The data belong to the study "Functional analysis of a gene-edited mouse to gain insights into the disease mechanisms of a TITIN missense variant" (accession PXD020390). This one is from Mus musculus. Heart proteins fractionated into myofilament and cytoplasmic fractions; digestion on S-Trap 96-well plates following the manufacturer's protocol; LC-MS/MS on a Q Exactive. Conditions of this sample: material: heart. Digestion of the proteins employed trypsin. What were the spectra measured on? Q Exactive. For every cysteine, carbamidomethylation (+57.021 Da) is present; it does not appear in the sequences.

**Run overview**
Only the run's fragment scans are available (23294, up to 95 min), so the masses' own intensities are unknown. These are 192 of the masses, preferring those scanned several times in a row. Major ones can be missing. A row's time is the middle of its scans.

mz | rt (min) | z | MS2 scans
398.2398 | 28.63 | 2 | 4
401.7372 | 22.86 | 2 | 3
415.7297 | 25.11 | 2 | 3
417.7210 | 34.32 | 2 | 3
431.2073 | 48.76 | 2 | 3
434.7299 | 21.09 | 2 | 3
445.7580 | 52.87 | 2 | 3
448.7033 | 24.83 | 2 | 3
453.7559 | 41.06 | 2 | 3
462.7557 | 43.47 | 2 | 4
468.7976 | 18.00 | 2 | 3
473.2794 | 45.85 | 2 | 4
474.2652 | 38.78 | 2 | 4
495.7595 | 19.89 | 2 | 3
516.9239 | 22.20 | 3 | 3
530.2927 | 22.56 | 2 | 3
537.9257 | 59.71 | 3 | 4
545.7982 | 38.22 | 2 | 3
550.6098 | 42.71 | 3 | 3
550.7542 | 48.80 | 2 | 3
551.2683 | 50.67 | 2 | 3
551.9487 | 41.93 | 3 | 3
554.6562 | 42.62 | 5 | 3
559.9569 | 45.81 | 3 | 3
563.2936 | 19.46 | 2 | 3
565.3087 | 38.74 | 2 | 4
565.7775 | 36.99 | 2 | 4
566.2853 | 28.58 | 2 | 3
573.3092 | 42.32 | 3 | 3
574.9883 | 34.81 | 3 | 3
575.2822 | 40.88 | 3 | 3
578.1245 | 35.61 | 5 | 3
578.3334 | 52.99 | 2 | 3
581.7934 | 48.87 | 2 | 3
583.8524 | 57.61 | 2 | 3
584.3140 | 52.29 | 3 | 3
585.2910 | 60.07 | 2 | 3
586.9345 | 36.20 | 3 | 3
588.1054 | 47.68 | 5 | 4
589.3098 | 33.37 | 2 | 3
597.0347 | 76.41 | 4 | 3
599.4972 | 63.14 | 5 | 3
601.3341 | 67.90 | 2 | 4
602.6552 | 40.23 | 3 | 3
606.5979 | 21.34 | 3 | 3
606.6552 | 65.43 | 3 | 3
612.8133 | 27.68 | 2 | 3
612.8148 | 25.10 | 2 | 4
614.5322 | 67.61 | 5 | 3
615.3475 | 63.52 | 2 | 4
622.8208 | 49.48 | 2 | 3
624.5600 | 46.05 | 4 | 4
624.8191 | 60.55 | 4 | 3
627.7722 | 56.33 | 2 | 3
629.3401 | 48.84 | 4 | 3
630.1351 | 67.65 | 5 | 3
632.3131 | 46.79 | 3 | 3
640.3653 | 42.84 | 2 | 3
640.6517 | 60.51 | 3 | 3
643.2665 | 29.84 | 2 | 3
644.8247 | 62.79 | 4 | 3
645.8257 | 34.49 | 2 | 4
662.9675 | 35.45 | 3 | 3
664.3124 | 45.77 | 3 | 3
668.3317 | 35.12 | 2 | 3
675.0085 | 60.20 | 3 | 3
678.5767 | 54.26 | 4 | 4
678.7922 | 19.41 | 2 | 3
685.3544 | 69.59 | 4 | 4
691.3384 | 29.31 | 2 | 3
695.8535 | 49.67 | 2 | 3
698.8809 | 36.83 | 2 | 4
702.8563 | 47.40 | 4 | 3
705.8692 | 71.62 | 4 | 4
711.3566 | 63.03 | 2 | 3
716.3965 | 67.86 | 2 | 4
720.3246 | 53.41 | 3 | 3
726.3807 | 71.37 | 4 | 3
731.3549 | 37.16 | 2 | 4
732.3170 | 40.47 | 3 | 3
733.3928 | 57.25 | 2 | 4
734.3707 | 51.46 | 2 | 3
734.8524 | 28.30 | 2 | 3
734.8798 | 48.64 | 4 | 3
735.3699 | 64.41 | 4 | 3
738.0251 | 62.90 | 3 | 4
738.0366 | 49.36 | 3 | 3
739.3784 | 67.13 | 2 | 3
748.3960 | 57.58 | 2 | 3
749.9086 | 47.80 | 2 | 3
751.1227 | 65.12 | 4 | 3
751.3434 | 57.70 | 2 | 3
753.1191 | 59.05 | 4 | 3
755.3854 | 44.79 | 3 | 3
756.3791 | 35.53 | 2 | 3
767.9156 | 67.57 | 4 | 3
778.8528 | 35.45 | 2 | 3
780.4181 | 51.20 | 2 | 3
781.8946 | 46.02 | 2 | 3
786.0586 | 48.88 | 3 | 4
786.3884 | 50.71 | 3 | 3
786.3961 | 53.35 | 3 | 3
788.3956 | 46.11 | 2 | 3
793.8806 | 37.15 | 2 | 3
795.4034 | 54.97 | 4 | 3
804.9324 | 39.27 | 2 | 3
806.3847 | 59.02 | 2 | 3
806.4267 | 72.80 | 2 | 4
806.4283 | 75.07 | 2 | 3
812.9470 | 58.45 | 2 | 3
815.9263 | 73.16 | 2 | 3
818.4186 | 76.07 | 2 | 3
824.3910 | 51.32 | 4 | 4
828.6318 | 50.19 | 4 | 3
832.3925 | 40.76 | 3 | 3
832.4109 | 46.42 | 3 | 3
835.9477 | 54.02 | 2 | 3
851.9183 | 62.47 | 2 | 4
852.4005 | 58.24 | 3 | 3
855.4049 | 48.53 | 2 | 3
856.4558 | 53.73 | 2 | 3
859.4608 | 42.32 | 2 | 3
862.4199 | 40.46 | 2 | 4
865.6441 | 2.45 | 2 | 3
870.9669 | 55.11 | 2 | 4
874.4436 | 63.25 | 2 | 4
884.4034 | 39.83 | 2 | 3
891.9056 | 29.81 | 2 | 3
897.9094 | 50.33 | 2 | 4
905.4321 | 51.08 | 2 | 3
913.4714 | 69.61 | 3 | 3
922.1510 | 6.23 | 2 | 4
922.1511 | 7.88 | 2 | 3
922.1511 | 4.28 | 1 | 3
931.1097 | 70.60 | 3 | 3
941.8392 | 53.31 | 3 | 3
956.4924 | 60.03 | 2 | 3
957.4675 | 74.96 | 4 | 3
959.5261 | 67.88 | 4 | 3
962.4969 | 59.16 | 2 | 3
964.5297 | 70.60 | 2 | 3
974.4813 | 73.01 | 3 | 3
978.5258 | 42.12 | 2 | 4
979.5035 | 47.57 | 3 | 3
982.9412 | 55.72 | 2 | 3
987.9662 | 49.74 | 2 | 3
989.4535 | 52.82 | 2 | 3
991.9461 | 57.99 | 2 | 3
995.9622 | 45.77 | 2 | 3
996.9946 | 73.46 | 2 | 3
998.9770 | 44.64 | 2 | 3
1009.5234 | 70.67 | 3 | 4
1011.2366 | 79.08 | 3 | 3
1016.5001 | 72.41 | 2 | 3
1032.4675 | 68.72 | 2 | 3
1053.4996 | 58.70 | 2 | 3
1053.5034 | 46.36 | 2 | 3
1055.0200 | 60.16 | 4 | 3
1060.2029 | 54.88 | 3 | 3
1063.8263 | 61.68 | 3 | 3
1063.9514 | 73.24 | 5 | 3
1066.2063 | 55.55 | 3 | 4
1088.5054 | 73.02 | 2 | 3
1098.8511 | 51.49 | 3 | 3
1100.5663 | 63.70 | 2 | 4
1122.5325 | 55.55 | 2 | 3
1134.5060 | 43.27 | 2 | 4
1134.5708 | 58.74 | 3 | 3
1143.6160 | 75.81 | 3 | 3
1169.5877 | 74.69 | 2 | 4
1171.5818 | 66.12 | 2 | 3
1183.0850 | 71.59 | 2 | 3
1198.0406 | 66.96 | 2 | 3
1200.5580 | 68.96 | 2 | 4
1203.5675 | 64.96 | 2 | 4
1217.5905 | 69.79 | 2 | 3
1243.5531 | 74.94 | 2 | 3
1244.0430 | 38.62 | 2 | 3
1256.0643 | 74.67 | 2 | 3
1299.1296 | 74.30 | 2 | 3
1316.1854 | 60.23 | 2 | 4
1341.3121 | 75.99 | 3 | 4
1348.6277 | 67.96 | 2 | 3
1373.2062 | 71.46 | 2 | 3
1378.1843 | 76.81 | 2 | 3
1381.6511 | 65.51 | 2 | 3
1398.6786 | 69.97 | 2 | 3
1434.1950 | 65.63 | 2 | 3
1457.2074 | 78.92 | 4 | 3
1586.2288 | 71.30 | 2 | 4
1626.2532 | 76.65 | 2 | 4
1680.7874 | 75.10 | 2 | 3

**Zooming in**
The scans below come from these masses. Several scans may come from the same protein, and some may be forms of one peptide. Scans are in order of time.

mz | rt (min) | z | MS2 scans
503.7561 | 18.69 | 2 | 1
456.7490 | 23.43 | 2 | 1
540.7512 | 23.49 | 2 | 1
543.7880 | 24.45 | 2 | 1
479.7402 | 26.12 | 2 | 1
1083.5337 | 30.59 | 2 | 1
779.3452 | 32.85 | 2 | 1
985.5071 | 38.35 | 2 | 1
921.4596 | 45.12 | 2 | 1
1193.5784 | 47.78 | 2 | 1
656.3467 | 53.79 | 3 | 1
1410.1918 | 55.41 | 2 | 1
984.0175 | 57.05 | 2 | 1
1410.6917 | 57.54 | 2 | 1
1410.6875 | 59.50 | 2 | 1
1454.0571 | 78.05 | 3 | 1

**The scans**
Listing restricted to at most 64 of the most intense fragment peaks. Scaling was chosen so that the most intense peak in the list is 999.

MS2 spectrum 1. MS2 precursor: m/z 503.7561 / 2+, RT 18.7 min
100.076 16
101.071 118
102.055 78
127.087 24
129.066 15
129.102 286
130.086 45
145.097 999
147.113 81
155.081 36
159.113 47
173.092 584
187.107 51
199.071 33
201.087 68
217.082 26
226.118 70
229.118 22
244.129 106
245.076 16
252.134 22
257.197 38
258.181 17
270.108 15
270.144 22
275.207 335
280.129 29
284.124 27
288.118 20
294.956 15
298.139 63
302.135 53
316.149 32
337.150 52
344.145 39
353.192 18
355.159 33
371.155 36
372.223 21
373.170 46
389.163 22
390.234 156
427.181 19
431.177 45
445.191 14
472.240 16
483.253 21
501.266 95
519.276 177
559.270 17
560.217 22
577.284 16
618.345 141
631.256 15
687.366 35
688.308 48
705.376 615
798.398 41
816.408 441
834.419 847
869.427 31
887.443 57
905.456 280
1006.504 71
Interpreted peaks:
* 102.055 = Imm-E
* 129.102 = y_1-H2O
* 130.086 = y_1-NH3
* 145.097 = a_2
* 147.113 = y_1
* 155.081 = b_2-H2O
* 159.113 = int(SV-CO)
* 173.092 = b_2
* 187.107 = int(SV)
* 199.071 = int(ES-H2O)
* 201.087 = int(AE)
* 217.082 = int(ES)
* 229.118 = int(VE)
* 244.129 = int(DK)
* 245.076 = int(ED)
* 257.197 = y_2-H2O
* 258.181 = y_2-NH3
* 270.108 = int(AES-H2O)
* 275.207 = y_2
* 284.124 = b_3-H2O
* 288.118 = int(AES)
* 298.139 = int(ESV-H2O)
* 302.135 = b_3
* 316.149 = int(ESV)
* 344.145 = int(VED)
* 353.192 = y_6(2+)
* 355.159 = int(EDK-H2O)
* 371.155 = b_4-H2O
* 372.223 = y_3-H2O
* 373.170 = int(EDK)
* 389.163 = b_4
* 390.234 = y_3
* 431.177 = int(SVED)
* 445.191 = int(ESVE)
* 472.240 = int(VEDK)
* 501.266 = y_4-H2O
* 519.276 = y_4
* 618.345 = y_5
* 687.366 = y_6-H2O
* 705.376 = y_6
* 816.408 = y_7-H2O
* 834.419 = y_7
* 887.443 = y_8-H2O
* 905.456 = y_8
* 1006.504 = precursor
Best candidate: TAESVEDKK
Estimated confidence: very strong, 99%
Competing matches: none
Source protein: a variant or close relative of Titin (Ttn, A2ASS6)

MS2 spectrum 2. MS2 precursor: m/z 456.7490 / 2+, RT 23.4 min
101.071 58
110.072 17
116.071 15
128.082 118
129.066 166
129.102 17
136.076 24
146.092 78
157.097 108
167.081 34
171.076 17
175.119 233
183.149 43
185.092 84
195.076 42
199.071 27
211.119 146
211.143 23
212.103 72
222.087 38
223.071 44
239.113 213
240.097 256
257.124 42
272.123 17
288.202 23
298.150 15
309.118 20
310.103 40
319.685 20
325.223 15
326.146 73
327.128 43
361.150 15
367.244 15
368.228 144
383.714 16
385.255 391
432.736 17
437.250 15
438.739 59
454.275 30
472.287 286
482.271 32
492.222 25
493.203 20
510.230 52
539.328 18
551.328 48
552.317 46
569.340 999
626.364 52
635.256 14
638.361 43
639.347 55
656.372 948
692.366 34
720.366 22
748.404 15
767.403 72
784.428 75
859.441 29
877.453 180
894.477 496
Interpreted peaks:
* 101.071 = a_1
* 157.097 = int(SP-CO)
* 167.081 = int(SP-H2O)
* 175.119 = y_1
* 183.149 = int(PI-CO)
* 185.092 = int(SP)
* 211.143 = int(PI)
* 239.113 = b_2-H2O
* 240.097 = b_2-NH3
* 257.124 = b_2
* 272.123 = int(SPS)
* 288.202 = y_2
* 319.685 = y_6-H2O(2+)
* 326.146 = b_3-H2O
* 327.128 = b_3-NH3
* 367.244 = y_3-H2O
* 368.228 = y_3-NH3
* 383.714 = y_7-H2O(2+)
* 385.255 = y_3
* 454.275 = y_4-H2O
* 472.287 = y_4
* 510.230 = b_5-H2O
* 551.328 = y_5-H2O
* 552.317 = y_5-NH3
* 569.340 = y_5
* 638.361 = y_6-H2O
* 639.347 = y_6-NH3
* 656.372 = y_6
* 720.366 = b_7-H2O
* 767.403 = y_7-NH3
* 784.428 = y_7
Best candidate: QQSPSPIR
Estimated confidence: very strong, 99%
Competing matches: none
Source protein: Titin (Ttn, A2ASS6)

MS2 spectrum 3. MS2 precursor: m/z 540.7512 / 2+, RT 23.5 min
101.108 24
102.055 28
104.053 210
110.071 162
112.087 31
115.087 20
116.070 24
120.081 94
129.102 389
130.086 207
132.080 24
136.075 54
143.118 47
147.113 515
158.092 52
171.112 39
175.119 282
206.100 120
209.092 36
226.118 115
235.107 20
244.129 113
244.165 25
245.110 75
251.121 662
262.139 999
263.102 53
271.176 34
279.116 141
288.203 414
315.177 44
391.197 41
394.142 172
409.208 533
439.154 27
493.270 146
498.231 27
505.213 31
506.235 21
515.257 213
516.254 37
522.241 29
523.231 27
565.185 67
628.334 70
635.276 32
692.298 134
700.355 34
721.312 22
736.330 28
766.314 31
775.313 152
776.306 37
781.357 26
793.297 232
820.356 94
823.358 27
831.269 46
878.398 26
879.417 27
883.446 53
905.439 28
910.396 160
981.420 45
Interpreted peaks:
* 102.055 = Imm-E
* 104.053 = Imm-M
* 112.087 = Imm-R-NH3
* 143.118 = a_2
* 158.092 = y_1-NH3
* 171.112 = b_2
* 175.119 = y_1
* 506.235 = y_4
* 635.276 = y_5
* 736.330 = y_6
* 823.358 = y_7
* 910.396 = y_8
* 981.420 = y_9
Best candidate: VASSTEAEMR
Estimated confidence: strong, 85%
Competing matches: none
Source protein: Titin (Ttn, A2ASS6)

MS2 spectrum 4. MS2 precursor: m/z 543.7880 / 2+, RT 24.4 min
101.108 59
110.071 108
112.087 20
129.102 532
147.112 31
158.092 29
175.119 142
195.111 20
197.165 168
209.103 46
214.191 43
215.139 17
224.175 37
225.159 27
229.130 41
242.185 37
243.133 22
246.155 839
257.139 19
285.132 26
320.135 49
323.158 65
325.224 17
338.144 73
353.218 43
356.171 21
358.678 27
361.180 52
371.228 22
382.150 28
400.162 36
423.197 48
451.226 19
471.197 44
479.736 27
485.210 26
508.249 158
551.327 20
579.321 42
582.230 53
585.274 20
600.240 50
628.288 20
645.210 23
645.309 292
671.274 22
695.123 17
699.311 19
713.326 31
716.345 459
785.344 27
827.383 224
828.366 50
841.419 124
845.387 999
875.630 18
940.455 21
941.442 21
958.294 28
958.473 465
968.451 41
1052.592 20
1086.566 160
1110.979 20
Interpreted peaks:
* 101.108 = a_1
* 110.071 = Imm-H
* 112.087 = Imm-R-NH3
* 158.092 = y_1-NH3
* 175.119 = y_1
* 209.103 = int(AH)
* 214.191 = a_2
* 215.139 = int(IE-CO)
* 224.175 = b_2-H2O
* 225.159 = b_2-NH3
* 229.130 = y_2-NH3
* 242.185 = b_2
* 243.133 = int(IE)
* 246.155 = y_2
* 257.139 = int(HF-CO)
* 285.132 = int(HF)
* 320.135 = int(EAH-H2O)
* 323.158 = y_5(2+)
* 338.144 = int(EAH)
* 353.218 = b_3-H2O
* 356.171 = int(AHF)
* 358.678 = y_6(2+)
* 361.180 = y_3
* 371.228 = b_3
* 400.162 = int(HFD)
* 423.197 = y_7(2+)
* 451.226 = int(IEAH)
* 471.197 = int(AHFD)
* 479.736 = y_8(2+)
* 485.210 = int(EAHF)
* 508.249 = y_4
* 551.327 = a_5
* 579.321 = b_5
* 628.288 = y_5-NH3
* 645.309 = y_5
* 716.345 = y_6
* 827.383 = y_7-H2O
* 828.366 = y_7-NH3
* 841.419 = b_7
* 845.387 = y_7
* 940.455 = y_8-H2O
* 941.442 = y_8-NH3
* 958.473 = y_8
* 1086.566 = precursor
Best candidate: KIEAHFDAR
Estimated confidence: very strong, 99%
Competing matches: none
Source protein: Titin (Ttn, A2ASS6)

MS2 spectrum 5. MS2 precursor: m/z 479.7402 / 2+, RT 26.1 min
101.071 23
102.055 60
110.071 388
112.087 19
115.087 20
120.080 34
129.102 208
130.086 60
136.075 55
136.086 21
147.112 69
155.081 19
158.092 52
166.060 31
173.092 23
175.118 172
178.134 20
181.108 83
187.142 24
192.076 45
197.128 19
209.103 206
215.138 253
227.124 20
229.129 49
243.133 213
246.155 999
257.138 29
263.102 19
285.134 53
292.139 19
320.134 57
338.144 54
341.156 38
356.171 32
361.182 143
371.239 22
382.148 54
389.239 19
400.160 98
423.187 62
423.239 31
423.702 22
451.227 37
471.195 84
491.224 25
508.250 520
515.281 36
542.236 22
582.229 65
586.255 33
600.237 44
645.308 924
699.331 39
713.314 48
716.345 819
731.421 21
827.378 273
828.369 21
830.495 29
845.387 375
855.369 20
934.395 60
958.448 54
Against scan 4, this peptide measures about 128.10 Da lighter. Recurring here: scan 4's y_1, y_2, y_3, y_4, y_5, y_6 and y_7. Shifted by that mass: that scan's b_3 to 243.133 (b_2 here), b_5 to 451.227 (b_4 here).
Interpreted peaks:
* 102.055 = Imm-E
* 110.071 = Imm-H
* 112.087 = Imm-R-NH3
* 120.080 = Imm-F
* 158.092 = y_1-NH3
* 175.118 = y_1
* 181.108 = int(AH-CO)
* 209.103 = int(AH)
* 215.138 = a_2
* 229.129 = y_2-NH3
* 243.133 = b_2
* 246.155 = y_2
* 257.138 = int(HF-CO)
* 263.102 = int(FD)
* 285.134 = int(HF)
* 320.134 = int(EAH-H2O)
* 338.144 = int(EAH)
* 356.171 = int(AHF)
* 361.182 = y_3
* 400.160 = int(HFD)
* 451.227 = b_4
* 471.195 = int(AHFD)
* 491.224 = y_4-NH3
* 508.250 = y_4
* 645.308 = y_5
* 716.345 = y_6
* 827.378 = y_7-H2O
* 845.387 = y_7
Best candidate: IEAHFDAR
Estimated confidence: very strong, 99%
Competing matches: none
Source protein: Titin (Ttn, A2ASS6)

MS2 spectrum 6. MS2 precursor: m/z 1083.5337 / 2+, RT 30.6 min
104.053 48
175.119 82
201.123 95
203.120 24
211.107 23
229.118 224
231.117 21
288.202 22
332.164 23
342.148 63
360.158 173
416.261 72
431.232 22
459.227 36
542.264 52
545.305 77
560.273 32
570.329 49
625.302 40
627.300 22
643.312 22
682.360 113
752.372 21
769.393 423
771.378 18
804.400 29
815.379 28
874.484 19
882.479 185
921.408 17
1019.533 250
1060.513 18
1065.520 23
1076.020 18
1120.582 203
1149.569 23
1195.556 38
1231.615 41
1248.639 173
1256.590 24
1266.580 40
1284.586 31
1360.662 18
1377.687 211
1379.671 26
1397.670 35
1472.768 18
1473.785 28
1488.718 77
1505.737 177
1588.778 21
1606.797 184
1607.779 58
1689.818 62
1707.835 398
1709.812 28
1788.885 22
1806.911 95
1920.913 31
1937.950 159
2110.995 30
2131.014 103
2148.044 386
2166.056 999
Interpreted peaks:
* 104.053 = Imm-M
* 175.119 = y_1
* 201.123 = a_2
* 203.120 = int(VM-CO)
* 211.107 = b_2-H2O
* 229.118 = b_2
* 231.117 = int(VM)
* 288.202 = y_2
* 332.164 = a_3
* 342.148 = b_3-H2O
* 360.158 = b_3
* 416.261 = y_3
* 431.232 = a_4
* 459.227 = b_4
* 542.264 = b_5-H2O
* 545.305 = y_4
* 560.273 = b_5
* 643.312 = b_6-H2O
* 682.360 = y_5
* 752.372 = y_6-NH3
* 769.393 = y_6
* 771.378 = b_7-H2O
* 882.479 = y_7
* 1019.533 = y_8
* 1120.582 = y_9
* 1231.615 = y_10-NH3
* 1248.639 = y_10
* 1256.590 = a_11
* 1266.580 = b_11-H2O
* 1284.586 = b_11
* 1360.662 = y_11-NH3
* 1377.687 = y_11
* 1379.671 = b_12-H2O
* 1397.670 = b_12
* 1488.718 = y_12-NH3
* 1505.737 = y_12
* 1588.778 = y_13-H2O
* 1606.797 = y_13
* 1689.818 = y_14-H2O
* 1707.835 = y_14
* 1788.885 = y_15-H2O
* 1806.911 = y_15
* 1920.913 = y_16-NH3
* 1937.950 = y_16
* 2166.056 = precursor
Best candidate: EVMVTTQEQTHISHEQIR
Estimated confidence: very strong, 99%
Competing matches: none
Source protein: Titin (Ttn, A2ASS6)

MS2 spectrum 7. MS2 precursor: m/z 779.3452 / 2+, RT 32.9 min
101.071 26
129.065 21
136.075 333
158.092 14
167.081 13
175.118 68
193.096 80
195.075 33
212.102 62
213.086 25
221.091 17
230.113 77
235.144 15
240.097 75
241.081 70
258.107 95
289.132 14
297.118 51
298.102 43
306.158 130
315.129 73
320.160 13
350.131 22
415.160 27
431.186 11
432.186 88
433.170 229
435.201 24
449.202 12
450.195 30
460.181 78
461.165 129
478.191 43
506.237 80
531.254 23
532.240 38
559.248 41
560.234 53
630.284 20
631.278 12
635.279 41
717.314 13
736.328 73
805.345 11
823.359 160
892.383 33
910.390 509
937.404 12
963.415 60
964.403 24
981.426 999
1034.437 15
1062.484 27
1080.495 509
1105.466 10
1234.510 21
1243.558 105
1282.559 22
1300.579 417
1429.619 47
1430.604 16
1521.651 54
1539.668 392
Compared with scan 3, the neutral mass is about 477.19 Da heavier. Shared peaks include that scan's y_1, y_4, y_5, y_6, y_7, y_8 and y_9.
Interpreted peaks:
* 101.071 = a_1
* 136.075 = Imm-Y
* 158.092 = y_1-NH3
* 175.118 = y_1
* 193.096 = int(GY-CO)
* 221.091 = int(GY)
* 230.113 = a_2
* 240.097 = b_2-H2O
* 241.081 = b_2-NH3
* 258.107 = b_2
* 289.132 = y_2-NH3
* 297.118 = b_3-H2O
* 298.102 = b_3-NH3
* 306.158 = y_2
* 315.129 = b_3
* 320.160 = int(GYV)
* 350.131 = int(EGY)
* 435.201 = y_3
* 449.202 = int(EGYV)
* 450.195 = a_4
* 460.181 = b_4-H2O
* 461.165 = b_4-NH3
* 478.191 = b_4
* 506.237 = y_4
* 532.240 = y_10-NH3(2+)
* 559.248 = b_5-H2O
* 560.234 = b_5-NH3
* 630.284 = b_6-H2O
* 635.279 = y_5
* 717.314 = b_7-H2O
* 736.328 = y_6
* 823.359 = y_7
* 892.383 = y_8-H2O
* 910.390 = y_8
* 963.415 = y_9-H2O
* 964.403 = y_9-NH3
* 981.426 = y_9
* 1034.437 = b_10-H2O
* 1062.484 = y_10-H2O
* 1080.495 = y_10
* 1105.466 = b_11-H2O
* 1234.510 = b_12-H2O
* 1243.558 = y_11
* 1282.559 = y_12-H2O
* 1300.579 = y_12
* 1429.619 = y_13
Best candidate: QEGYVASSTEAEMR
Estimated confidence: very strong, 99%
Competing matches: none
Source protein: Titin (Ttn, A2ASS6)

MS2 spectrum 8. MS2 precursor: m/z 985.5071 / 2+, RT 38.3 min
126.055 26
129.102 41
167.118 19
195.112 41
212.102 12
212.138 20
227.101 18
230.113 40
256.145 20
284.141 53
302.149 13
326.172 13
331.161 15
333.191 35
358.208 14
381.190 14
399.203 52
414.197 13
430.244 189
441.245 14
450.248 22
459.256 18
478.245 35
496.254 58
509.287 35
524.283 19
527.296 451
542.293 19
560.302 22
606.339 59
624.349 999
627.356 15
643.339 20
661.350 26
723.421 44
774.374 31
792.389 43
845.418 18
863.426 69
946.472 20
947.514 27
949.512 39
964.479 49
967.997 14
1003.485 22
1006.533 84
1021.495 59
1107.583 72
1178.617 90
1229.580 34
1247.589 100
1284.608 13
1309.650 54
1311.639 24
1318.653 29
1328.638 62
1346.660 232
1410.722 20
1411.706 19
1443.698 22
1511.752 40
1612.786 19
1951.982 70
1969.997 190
Interpreted peaks:
* 129.102 = y_1-H2O
* 167.118 = int(PP-CO)
* 195.112 = int(PP)
* 212.102 = int(TQ-H2O)
* 212.138 = b_2-H2O
* 227.101 = int(PE)
* 230.113 = int(TQ)
* 256.145 = int(PW-CO)
* 284.141 = int(PW)
* 326.172 = int(PEV)
* 331.161 = int(TQT)
* 333.191 = y_2
* 358.208 = b_3
* 381.190 = int(PPW)
* 430.244 = y_3
* 441.245 = b_4-H2O
* 459.256 = b_4
* 478.245 = int(PPPW)
* 509.287 = y_4-H2O
* 527.296 = y_4
* 542.293 = b_5-H2O
* 560.302 = b_5
* 624.349 = y_5
* 643.339 = b_6-H2O
* 661.350 = b_6
* 723.421 = y_6
* 774.374 = b_7-H2O
* 792.389 = b_7
* 845.418 = b_8-H2O
* 863.426 = b_8
* 946.472 = b_9-H2O
* 949.512 = y_8
* 964.479 = b_9
* 1003.485 = b_10-H2O
* 1006.533 = y_9
* 1021.495 = b_10
* 1107.583 = y_10
* 1178.617 = y_11
* 1229.580 = b_12-H2O
* 1247.589 = b_12
* 1309.650 = y_12
* 1328.638 = b_13-H2O
* 1346.660 = b_13
* 1511.752 = y_14
* 1612.786 = y_15
* 1969.997 = precursor
Best candidate: KTQTTTMATGPEVPPPWK
Estimated confidence: very strong, 99%
Competing matches: none
Source protein: Titin (Ttn, A2ASS6)

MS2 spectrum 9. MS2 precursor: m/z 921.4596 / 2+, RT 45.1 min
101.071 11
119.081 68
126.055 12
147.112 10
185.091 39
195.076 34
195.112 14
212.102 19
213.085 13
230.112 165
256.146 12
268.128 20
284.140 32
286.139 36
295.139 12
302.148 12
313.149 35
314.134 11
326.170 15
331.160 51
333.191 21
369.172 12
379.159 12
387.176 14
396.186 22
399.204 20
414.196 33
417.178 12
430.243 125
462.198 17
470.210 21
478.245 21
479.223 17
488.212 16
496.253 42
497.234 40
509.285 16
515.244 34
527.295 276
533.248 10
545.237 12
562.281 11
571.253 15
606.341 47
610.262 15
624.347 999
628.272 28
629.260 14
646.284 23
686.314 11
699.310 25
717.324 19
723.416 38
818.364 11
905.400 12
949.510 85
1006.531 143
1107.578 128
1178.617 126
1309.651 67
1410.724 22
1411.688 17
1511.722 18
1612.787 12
Against scan 8, the neutral mass is about 128.10 Da lighter. Shared peaks include scan 8's y_5, y_6, y_8, y_9, y_10, y_11, y_12 and y_15. Shifted by that mass: that scan's b_3 to 230.112 (b_2 here), b_4 to 331.160 (b_3 here).
Interpreted peaks:
* 101.071 = Imm-Q
* 147.112 = y_1
* 195.112 = int(PP)
* 212.102 = b_2-H2O
* 213.085 = b_2-NH3
* 230.112 = b_2
* 256.146 = int(PW-CO)
* 284.140 = int(PW)
* 313.149 = b_3-H2O
* 314.134 = b_3-NH3
* 326.170 = int(PEV)
* 331.160 = b_3
* 333.191 = y_2
* 414.196 = b_4-H2O
* 430.243 = y_3
* 478.245 = int(PPPW)
* 509.285 = y_4-H2O
* 515.244 = b_5-H2O
* 527.295 = y_4
* 624.347 = y_5
* 646.284 = b_6-H2O
* 717.324 = b_7-H2O
* 723.416 = y_6
* 818.364 = b_8-H2O
* 949.510 = y_8
* 1006.531 = y_9
* 1107.578 = y_10
* 1178.617 = y_11
* 1309.651 = y_12
* 1612.787 = y_15
Best candidate: TQTTTMATGPEVPPPWK
Estimated confidence: very strong, 99%
Competing matches: none
Source protein: Titin (Ttn, A2ASS6)

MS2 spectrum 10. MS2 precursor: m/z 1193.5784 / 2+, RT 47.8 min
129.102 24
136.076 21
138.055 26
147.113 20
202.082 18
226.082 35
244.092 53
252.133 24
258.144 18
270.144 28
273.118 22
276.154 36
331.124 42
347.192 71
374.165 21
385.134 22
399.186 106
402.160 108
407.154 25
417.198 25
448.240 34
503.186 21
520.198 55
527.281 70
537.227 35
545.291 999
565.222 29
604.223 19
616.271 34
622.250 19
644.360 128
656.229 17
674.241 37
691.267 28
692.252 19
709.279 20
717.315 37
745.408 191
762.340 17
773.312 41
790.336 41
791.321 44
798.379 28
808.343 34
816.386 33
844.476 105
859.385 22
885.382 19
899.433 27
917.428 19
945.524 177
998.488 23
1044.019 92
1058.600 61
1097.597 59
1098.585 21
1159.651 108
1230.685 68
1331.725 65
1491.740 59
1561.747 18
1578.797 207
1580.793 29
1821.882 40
Interpreted peaks:
* 129.102 = y_1-H2O
* 136.076 = Imm-Y
* 147.113 = y_1
* 202.082 = int(SN)
* 226.082 = int(NE-H2O)
* 244.092 = int(NE)
* 252.133 = int(PTA-H2O)
* 258.144 = y_2-H2O
* 270.144 = int(PTA)
* 273.118 = b_3
* 276.154 = y_2
* 331.124 = int(SNE)
* 347.192 = y_3
* 374.165 = a_4
* 385.134 = b_4-NH3
* 399.186 = int(PTAE)
* 402.160 = b_4
* 407.154 = int(NEY)
* 448.240 = y_4
* 527.281 = y_5-H2O
* 537.227 = a_5
* 545.291 = y_5
* 565.222 = b_5
* 622.250 = b_6
* 644.360 = y_6
* 691.267 = b_7-H2O
* 692.252 = b_7-NH3
* 709.279 = b_7
* 745.408 = y_7
* 790.336 = b_8-H2O
* 791.321 = b_8-NH3
* 808.343 = b_8
* 844.476 = y_8
* 945.524 = y_9
* 1058.600 = y_10
* 1159.651 = y_11
* 1230.685 = y_12
* 1331.725 = y_13
* 1578.797 = y_15
Best candidate: ASNEYGSVSCTATLTVTVPTAEK
Estimated confidence: very strong, 99%
Competing matches: none
Source protein: a variant or close relative of Titin (Ttn, A2ASS6)

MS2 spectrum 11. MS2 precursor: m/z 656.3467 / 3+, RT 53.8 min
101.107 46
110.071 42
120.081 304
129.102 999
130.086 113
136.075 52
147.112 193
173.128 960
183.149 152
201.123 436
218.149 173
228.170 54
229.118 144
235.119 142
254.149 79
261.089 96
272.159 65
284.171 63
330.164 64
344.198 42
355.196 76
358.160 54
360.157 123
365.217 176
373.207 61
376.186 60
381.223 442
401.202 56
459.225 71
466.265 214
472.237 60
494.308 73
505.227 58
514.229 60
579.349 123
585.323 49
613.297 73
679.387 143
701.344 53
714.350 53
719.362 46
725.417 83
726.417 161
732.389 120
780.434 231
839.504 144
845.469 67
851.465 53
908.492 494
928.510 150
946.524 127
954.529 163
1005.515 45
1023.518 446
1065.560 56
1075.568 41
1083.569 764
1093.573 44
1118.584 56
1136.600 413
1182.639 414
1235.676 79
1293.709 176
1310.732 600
Interpreted peaks:
* 101.107 = Imm-K
* 110.071 = Imm-H
* 129.102 = y_1-H2O
* 130.086 = y_1-NH3
* 147.112 = y_1
* 173.128 = a_2
* 201.123 = b_2
* 229.118 = int(VE)
* 235.119 = int(PH)
* 254.149 = b_3-H2O
* 261.089 = int(EM)
* 272.159 = b_3
* 284.171 = y_2
* 330.164 = int(TVE)
* 344.198 = int(MVI)
* 355.196 = b_4-H2O
* 360.157 = int(VEM)
* 373.207 = b_4
* 381.223 = y_3
* 401.202 = int(ATVE)
* 459.225 = int(VEMV)
* 494.308 = y_4
* 679.387 = y_6
* 714.350 = b_7-H2O
* 780.434 = y_7
* 851.465 = y_8
* 908.492 = y_9
* 1005.515 = y_10-H2O
* 1023.518 = y_10
* 1118.584 = y_11-H2O
* 1136.600 = y_11
* 1235.676 = y_12
Best candidate: SIATVEMVIDGATGQLPHK
Estimated confidence: very strong, 99%
Competing matches: none
Source protein: Titin (Ttn, A2ASS6)
Another precursor seems to contribute: KVEDLFLTFAK [z=2] - y_2 218.149, b_2 228.170, y_3 365.217, y_4 466.265, b_4 472.237, y_5 579.349, b_5 585.323, y_6 726.417, b_6 732.389, y_7 839.504, b_7 845.469, b_8 946.524, y_8 954.529, y_9 1083.569, y_10 1182.639

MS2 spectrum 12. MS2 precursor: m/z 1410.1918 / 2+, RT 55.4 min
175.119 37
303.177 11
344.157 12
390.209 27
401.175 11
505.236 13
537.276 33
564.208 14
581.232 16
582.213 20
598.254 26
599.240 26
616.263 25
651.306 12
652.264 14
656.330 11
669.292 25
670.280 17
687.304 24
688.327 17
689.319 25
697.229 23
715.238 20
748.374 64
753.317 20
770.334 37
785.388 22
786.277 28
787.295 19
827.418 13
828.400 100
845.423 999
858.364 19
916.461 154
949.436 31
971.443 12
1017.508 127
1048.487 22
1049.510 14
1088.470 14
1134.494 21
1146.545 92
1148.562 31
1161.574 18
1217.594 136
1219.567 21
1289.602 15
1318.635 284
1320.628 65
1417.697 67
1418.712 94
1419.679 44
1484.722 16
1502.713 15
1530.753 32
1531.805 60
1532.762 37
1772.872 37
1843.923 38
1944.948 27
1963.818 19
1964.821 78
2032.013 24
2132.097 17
Interpreted peaks:
* 175.119 = y_1
* 303.177 = y_2
* 344.157 = b_4
* 390.209 = y_3
* 537.276 = y_4
* 598.254 = b_7-H2O
* 599.240 = b_7-NH3
* 616.263 = b_7
* 669.292 = b_8-H2O
* 670.280 = b_8-NH3
* 687.304 = b_8
* 748.374 = y_6
* 770.334 = b_9-H2O
* 827.418 = y_7-H2O
* 828.400 = y_7-NH3
* 845.423 = y_7
* 858.364 = b_10-NH3
* 916.461 = y_8
* 1017.508 = y_9
* 1146.545 = y_10
* 1217.594 = y_11
* 1289.602 = b_14
* 1318.635 = y_12
* 1417.697 = y_13
* 1418.712 = y_13 iso1
* 1484.722 = b_16-NH3
* 2032.013 = y_19
Best candidate: ATNGSGQATSTAELLVTAETAPPNFSQR
Estimated confidence: very strong, 99%
Competing matches: none
Source protein: Titin (Ttn, A2ASS6)

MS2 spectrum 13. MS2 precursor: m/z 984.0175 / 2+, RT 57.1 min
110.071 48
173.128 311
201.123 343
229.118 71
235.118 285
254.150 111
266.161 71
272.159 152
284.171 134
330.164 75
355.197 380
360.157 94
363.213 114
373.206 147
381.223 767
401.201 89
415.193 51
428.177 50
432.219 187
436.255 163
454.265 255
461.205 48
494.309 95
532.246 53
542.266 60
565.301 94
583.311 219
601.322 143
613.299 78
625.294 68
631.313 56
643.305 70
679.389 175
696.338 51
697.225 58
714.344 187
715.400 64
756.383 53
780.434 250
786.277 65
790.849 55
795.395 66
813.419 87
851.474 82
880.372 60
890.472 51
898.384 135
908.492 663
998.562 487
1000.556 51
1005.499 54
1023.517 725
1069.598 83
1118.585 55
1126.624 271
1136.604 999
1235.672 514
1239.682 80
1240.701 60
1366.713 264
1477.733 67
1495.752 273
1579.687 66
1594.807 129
The same neutral mass as scan 11, at another charge, but 3 min later. Shared peaks include scan 11's y_4, y_6, y_7, y_8, y_9, y_10, y_11 and y_12.
Interpreted peaks:
* 110.071 = Imm-H
* 173.128 = a_2
* 201.123 = b_2
* 229.118 = int(VE)
* 235.118 = int(PH)
* 254.150 = b_3-H2O
* 266.161 = y_2-H2O
* 272.159 = b_3
* 284.171 = y_2
* 330.164 = int(TVE)
* 355.197 = b_4-H2O
* 360.157 = int(VEM)
* 363.213 = y_3-H2O
* 373.206 = b_4
* 381.223 = y_3
* 401.201 = int(ATVE)
* 454.265 = b_5-H2O
* 461.205 = int(TVEM)
* 494.309 = y_4
* 583.311 = b_6-H2O
* 601.322 = b_6
* 679.389 = y_6
* 714.344 = b_7-H2O
* 780.434 = y_7
* 813.419 = b_8-H2O
* 851.474 = y_8
* 908.492 = y_9
* 1005.499 = y_10-H2O
* 1023.517 = y_10
* 1118.585 = y_11-H2O
* 1136.604 = y_11
* 1235.672 = y_12
* 1366.713 = y_13
* 1477.733 = y_14-H2O
* 1495.752 = y_14
* 1594.807 = y_15
Best candidate: SIATVEMVIDGATGQLPHK
Estimated confidence: very strong, 99%
Competing matches: none
Source protein: Titin (Ttn, A2ASS6)

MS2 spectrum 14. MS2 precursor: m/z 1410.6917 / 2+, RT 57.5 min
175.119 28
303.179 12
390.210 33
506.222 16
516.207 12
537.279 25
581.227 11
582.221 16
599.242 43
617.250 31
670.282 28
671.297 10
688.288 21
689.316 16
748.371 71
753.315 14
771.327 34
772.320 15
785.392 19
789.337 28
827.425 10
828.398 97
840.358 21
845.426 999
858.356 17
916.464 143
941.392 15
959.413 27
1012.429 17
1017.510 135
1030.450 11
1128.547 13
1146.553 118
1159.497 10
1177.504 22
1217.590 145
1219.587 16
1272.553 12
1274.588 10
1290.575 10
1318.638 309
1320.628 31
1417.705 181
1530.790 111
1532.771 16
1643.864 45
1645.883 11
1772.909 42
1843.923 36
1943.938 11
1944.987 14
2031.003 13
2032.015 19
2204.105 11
Against scan 12, the neutral mass is about 1.00 Da heavier. The peaks in common include that scan's y_7, y_8, y_9, y_10, y_11, y_12, y_13 and y_19. Moved by the same mass: that scan's b_7 to 617.250, b_8 to 688.288, b_14 to 1290.575.
Interpreted peaks:
* 175.119 = y_1
* 303.179 = y_2
* 390.210 = y_3
* 537.279 = y_4
* 599.242 = b_7-H2O
* 617.250 = b_7
* 670.282 = b_8-H2O
* 688.288 = b_8
* 748.371 = y_6
* 771.327 = b_9-H2O
* 772.320 = b_9-NH3
* 789.337 = b_9
* 827.425 = y_7-H2O
* 828.398 = y_7-NH3
* 845.426 = y_7
* 858.356 = b_10-H2O
* 916.464 = y_8
* 959.413 = b_11-H2O
* 1017.510 = y_9
* 1030.450 = b_12-H2O
* 1128.547 = y_10-H2O
* 1146.553 = y_10
* 1159.497 = b_13-H2O
* 1177.504 = b_13
* 1217.590 = y_11
* 1272.553 = b_14-H2O
* 1290.575 = b_14
* 1318.638 = y_12
* 1417.705 = y_13
* 1530.790 = y_14
* 1643.864 = y_15
* 1772.909 = y_16
* 1944.987 = y_18
* 2032.015 = y_19
* 2204.105 = y_21
Best candidate: ATN[Deamidated]GSGQATSTAELLVTAETAPPNFSQR
Estimated confidence: strong, 85%
Competing matches: none
Source protein: Titin (Ttn, A2ASS6)

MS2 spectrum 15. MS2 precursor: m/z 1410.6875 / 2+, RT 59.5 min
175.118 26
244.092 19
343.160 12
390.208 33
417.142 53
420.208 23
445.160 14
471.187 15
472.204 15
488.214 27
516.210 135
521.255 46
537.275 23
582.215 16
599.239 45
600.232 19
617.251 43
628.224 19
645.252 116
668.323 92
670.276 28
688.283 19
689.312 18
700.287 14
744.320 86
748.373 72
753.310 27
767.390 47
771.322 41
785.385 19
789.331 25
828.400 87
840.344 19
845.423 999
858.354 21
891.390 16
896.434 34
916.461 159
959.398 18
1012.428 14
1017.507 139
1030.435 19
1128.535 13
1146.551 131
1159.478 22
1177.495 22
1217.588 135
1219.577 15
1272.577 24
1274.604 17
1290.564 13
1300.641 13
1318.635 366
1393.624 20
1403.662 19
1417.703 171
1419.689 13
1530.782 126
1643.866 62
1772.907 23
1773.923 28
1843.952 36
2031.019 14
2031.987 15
The same precursor as scan 14, but 2 min later. Shared peaks include that scan's y_9, y_10, y_11, y_12, y_13, y_14, y_15 and y_16.
Interpreted peaks:
* 175.118 = y_1
* 390.208 = y_3
* 471.187 = b_6-H2O
* 537.275 = y_4
* 599.239 = b_7-H2O
* 617.251 = b_7
* 670.276 = b_8-H2O
* 688.283 = b_8
* 748.373 = y_6
* 771.322 = b_9-H2O
* 789.331 = b_9
* 828.400 = y_7-NH3
* 845.423 = y_7
* 858.354 = b_10-H2O
* 916.461 = y_8
* 959.398 = b_11-H2O
* 1017.507 = y_9
* 1030.435 = b_12-H2O
* 1128.535 = y_10-H2O
* 1146.551 = y_10
* 1159.478 = b_13-H2O
* 1177.495 = b_13
* 1217.588 = y_11
* 1272.577 = b_14-H2O
* 1318.635 = y_12
* 1403.662 = b_15
* 1417.703 = y_13
* 1530.782 = y_14
* 1643.866 = y_15
* 1772.907 = y_16
* 1773.923 = y_16 iso1
* 1843.952 = y_17
Best candidate: ATN[Deamidated]GSGQATSTAELLVTAETAPPNFSQR
Estimated confidence: strong, 95%
Competing matches: none
Source protein: Titin (Ttn, A2ASS6)

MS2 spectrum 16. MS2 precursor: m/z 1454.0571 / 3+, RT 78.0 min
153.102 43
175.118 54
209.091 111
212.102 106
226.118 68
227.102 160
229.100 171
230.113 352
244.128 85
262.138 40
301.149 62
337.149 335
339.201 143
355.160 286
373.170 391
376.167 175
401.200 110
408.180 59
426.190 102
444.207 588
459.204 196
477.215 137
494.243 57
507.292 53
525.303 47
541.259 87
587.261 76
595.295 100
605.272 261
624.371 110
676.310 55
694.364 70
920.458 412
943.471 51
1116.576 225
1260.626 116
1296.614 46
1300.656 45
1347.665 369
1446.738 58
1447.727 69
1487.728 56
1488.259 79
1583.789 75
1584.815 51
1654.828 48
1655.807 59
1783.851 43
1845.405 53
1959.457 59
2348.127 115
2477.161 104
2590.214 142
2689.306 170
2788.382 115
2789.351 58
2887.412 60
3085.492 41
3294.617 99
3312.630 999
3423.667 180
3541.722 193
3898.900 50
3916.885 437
Interpreted peaks:
* 175.118 = y_1
* 212.102 = int(TQ-H2O)
* 226.118 = int(QP)
* 227.102 = b_2-H2O
* 229.100 = int(PM)
* 230.113 = int(TQ)
* 244.128 = int(VSG)
* 301.149 = int(TQA)
* 339.201 = int(QPL)
* 355.160 = b_3-H2O
* 373.170 = b_3
* 376.167 = int(PMF)
* 444.207 = b_4
* 477.215 = int(PMFT)
* 525.303 = int(PLQSV)
* 541.259 = b_5
* 595.295 = y_4
* 605.272 = int(PMFTQ)
* 624.371 = int(PLQSVV)
* 694.364 = y_5
* 920.458 = y_7
* 1116.576 = y_9
* 1260.626 = y_11
* 1347.665 = y_12
* 1446.738 = y_13
* 1487.728 = y_28(2+)
* 1583.789 = y_14
* 1654.828 = y_15
* 1783.851 = y_16
* 2348.127 = y_22
* 2477.161 = y_23
* 2689.306 = y_25
* 2788.382 = y_26
* 3085.492 = y_29-NH3
* 3423.667 = b_33-NH3
* 3898.900 = y_36-H2O
Best candidate: [Acetyl]-TTQAPMFTQPLQSVVVLEGSTATFEAHVSGSPVPEVSWFR
Estimated confidence: very strong, 99%
Competing matches: none
Source protein: Titin (Ttn, A2ASS6)

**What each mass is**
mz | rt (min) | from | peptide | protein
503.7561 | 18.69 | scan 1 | TAESVEDKK | a variant or close relative of Ttn
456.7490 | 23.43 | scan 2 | QQSPSPIR | Ttn
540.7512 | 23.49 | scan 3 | VASSTEAEMR | Ttn
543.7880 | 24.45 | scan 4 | KIEAHFDAR | Ttn
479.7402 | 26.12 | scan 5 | IEAHFDAR | Ttn
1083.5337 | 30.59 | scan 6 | EVMVTTQEQTHISHEQIR | Ttn
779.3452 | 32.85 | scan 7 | QEGYVASSTEAEMR | Ttn
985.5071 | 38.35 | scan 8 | KTQTTTMATGPEVPPPWK | Ttn
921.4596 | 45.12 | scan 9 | TQTTTMATGPEVPPPWK | Ttn
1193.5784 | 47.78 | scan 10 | ASNEYGSVSCTATLTVTVPTAEK | a variant or close relative of Ttn
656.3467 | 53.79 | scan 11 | SIATVEMVIDGATGQLPHK | Ttn
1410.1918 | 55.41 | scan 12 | ATNGSGQATSTAELLVTAETAPPNFSQR | Ttn
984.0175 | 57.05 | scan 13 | SIATVEMVIDGATGQLPHK | Ttn
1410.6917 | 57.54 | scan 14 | ATN[Deamidated]GSGQATSTAELLVTAETAPPNFSQR | Ttn
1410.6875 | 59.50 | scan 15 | ATN[Deamidated]GSGQATSTAELLVTAETAPPNFSQR | Ttn
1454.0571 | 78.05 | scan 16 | [Acetyl]-TTQAPMFTQPLQSVVVLEGSTATFEAHVSGSPVPEVSWFR | Ttn

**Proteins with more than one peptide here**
- Scans 1, 2, 3, 4, 5, 6, 7, 8, 9, 10, 11, 12, 13, 14, 15 and 16: 13 peptides of Titin (Ttn, A2ASS6) or of its close relatives.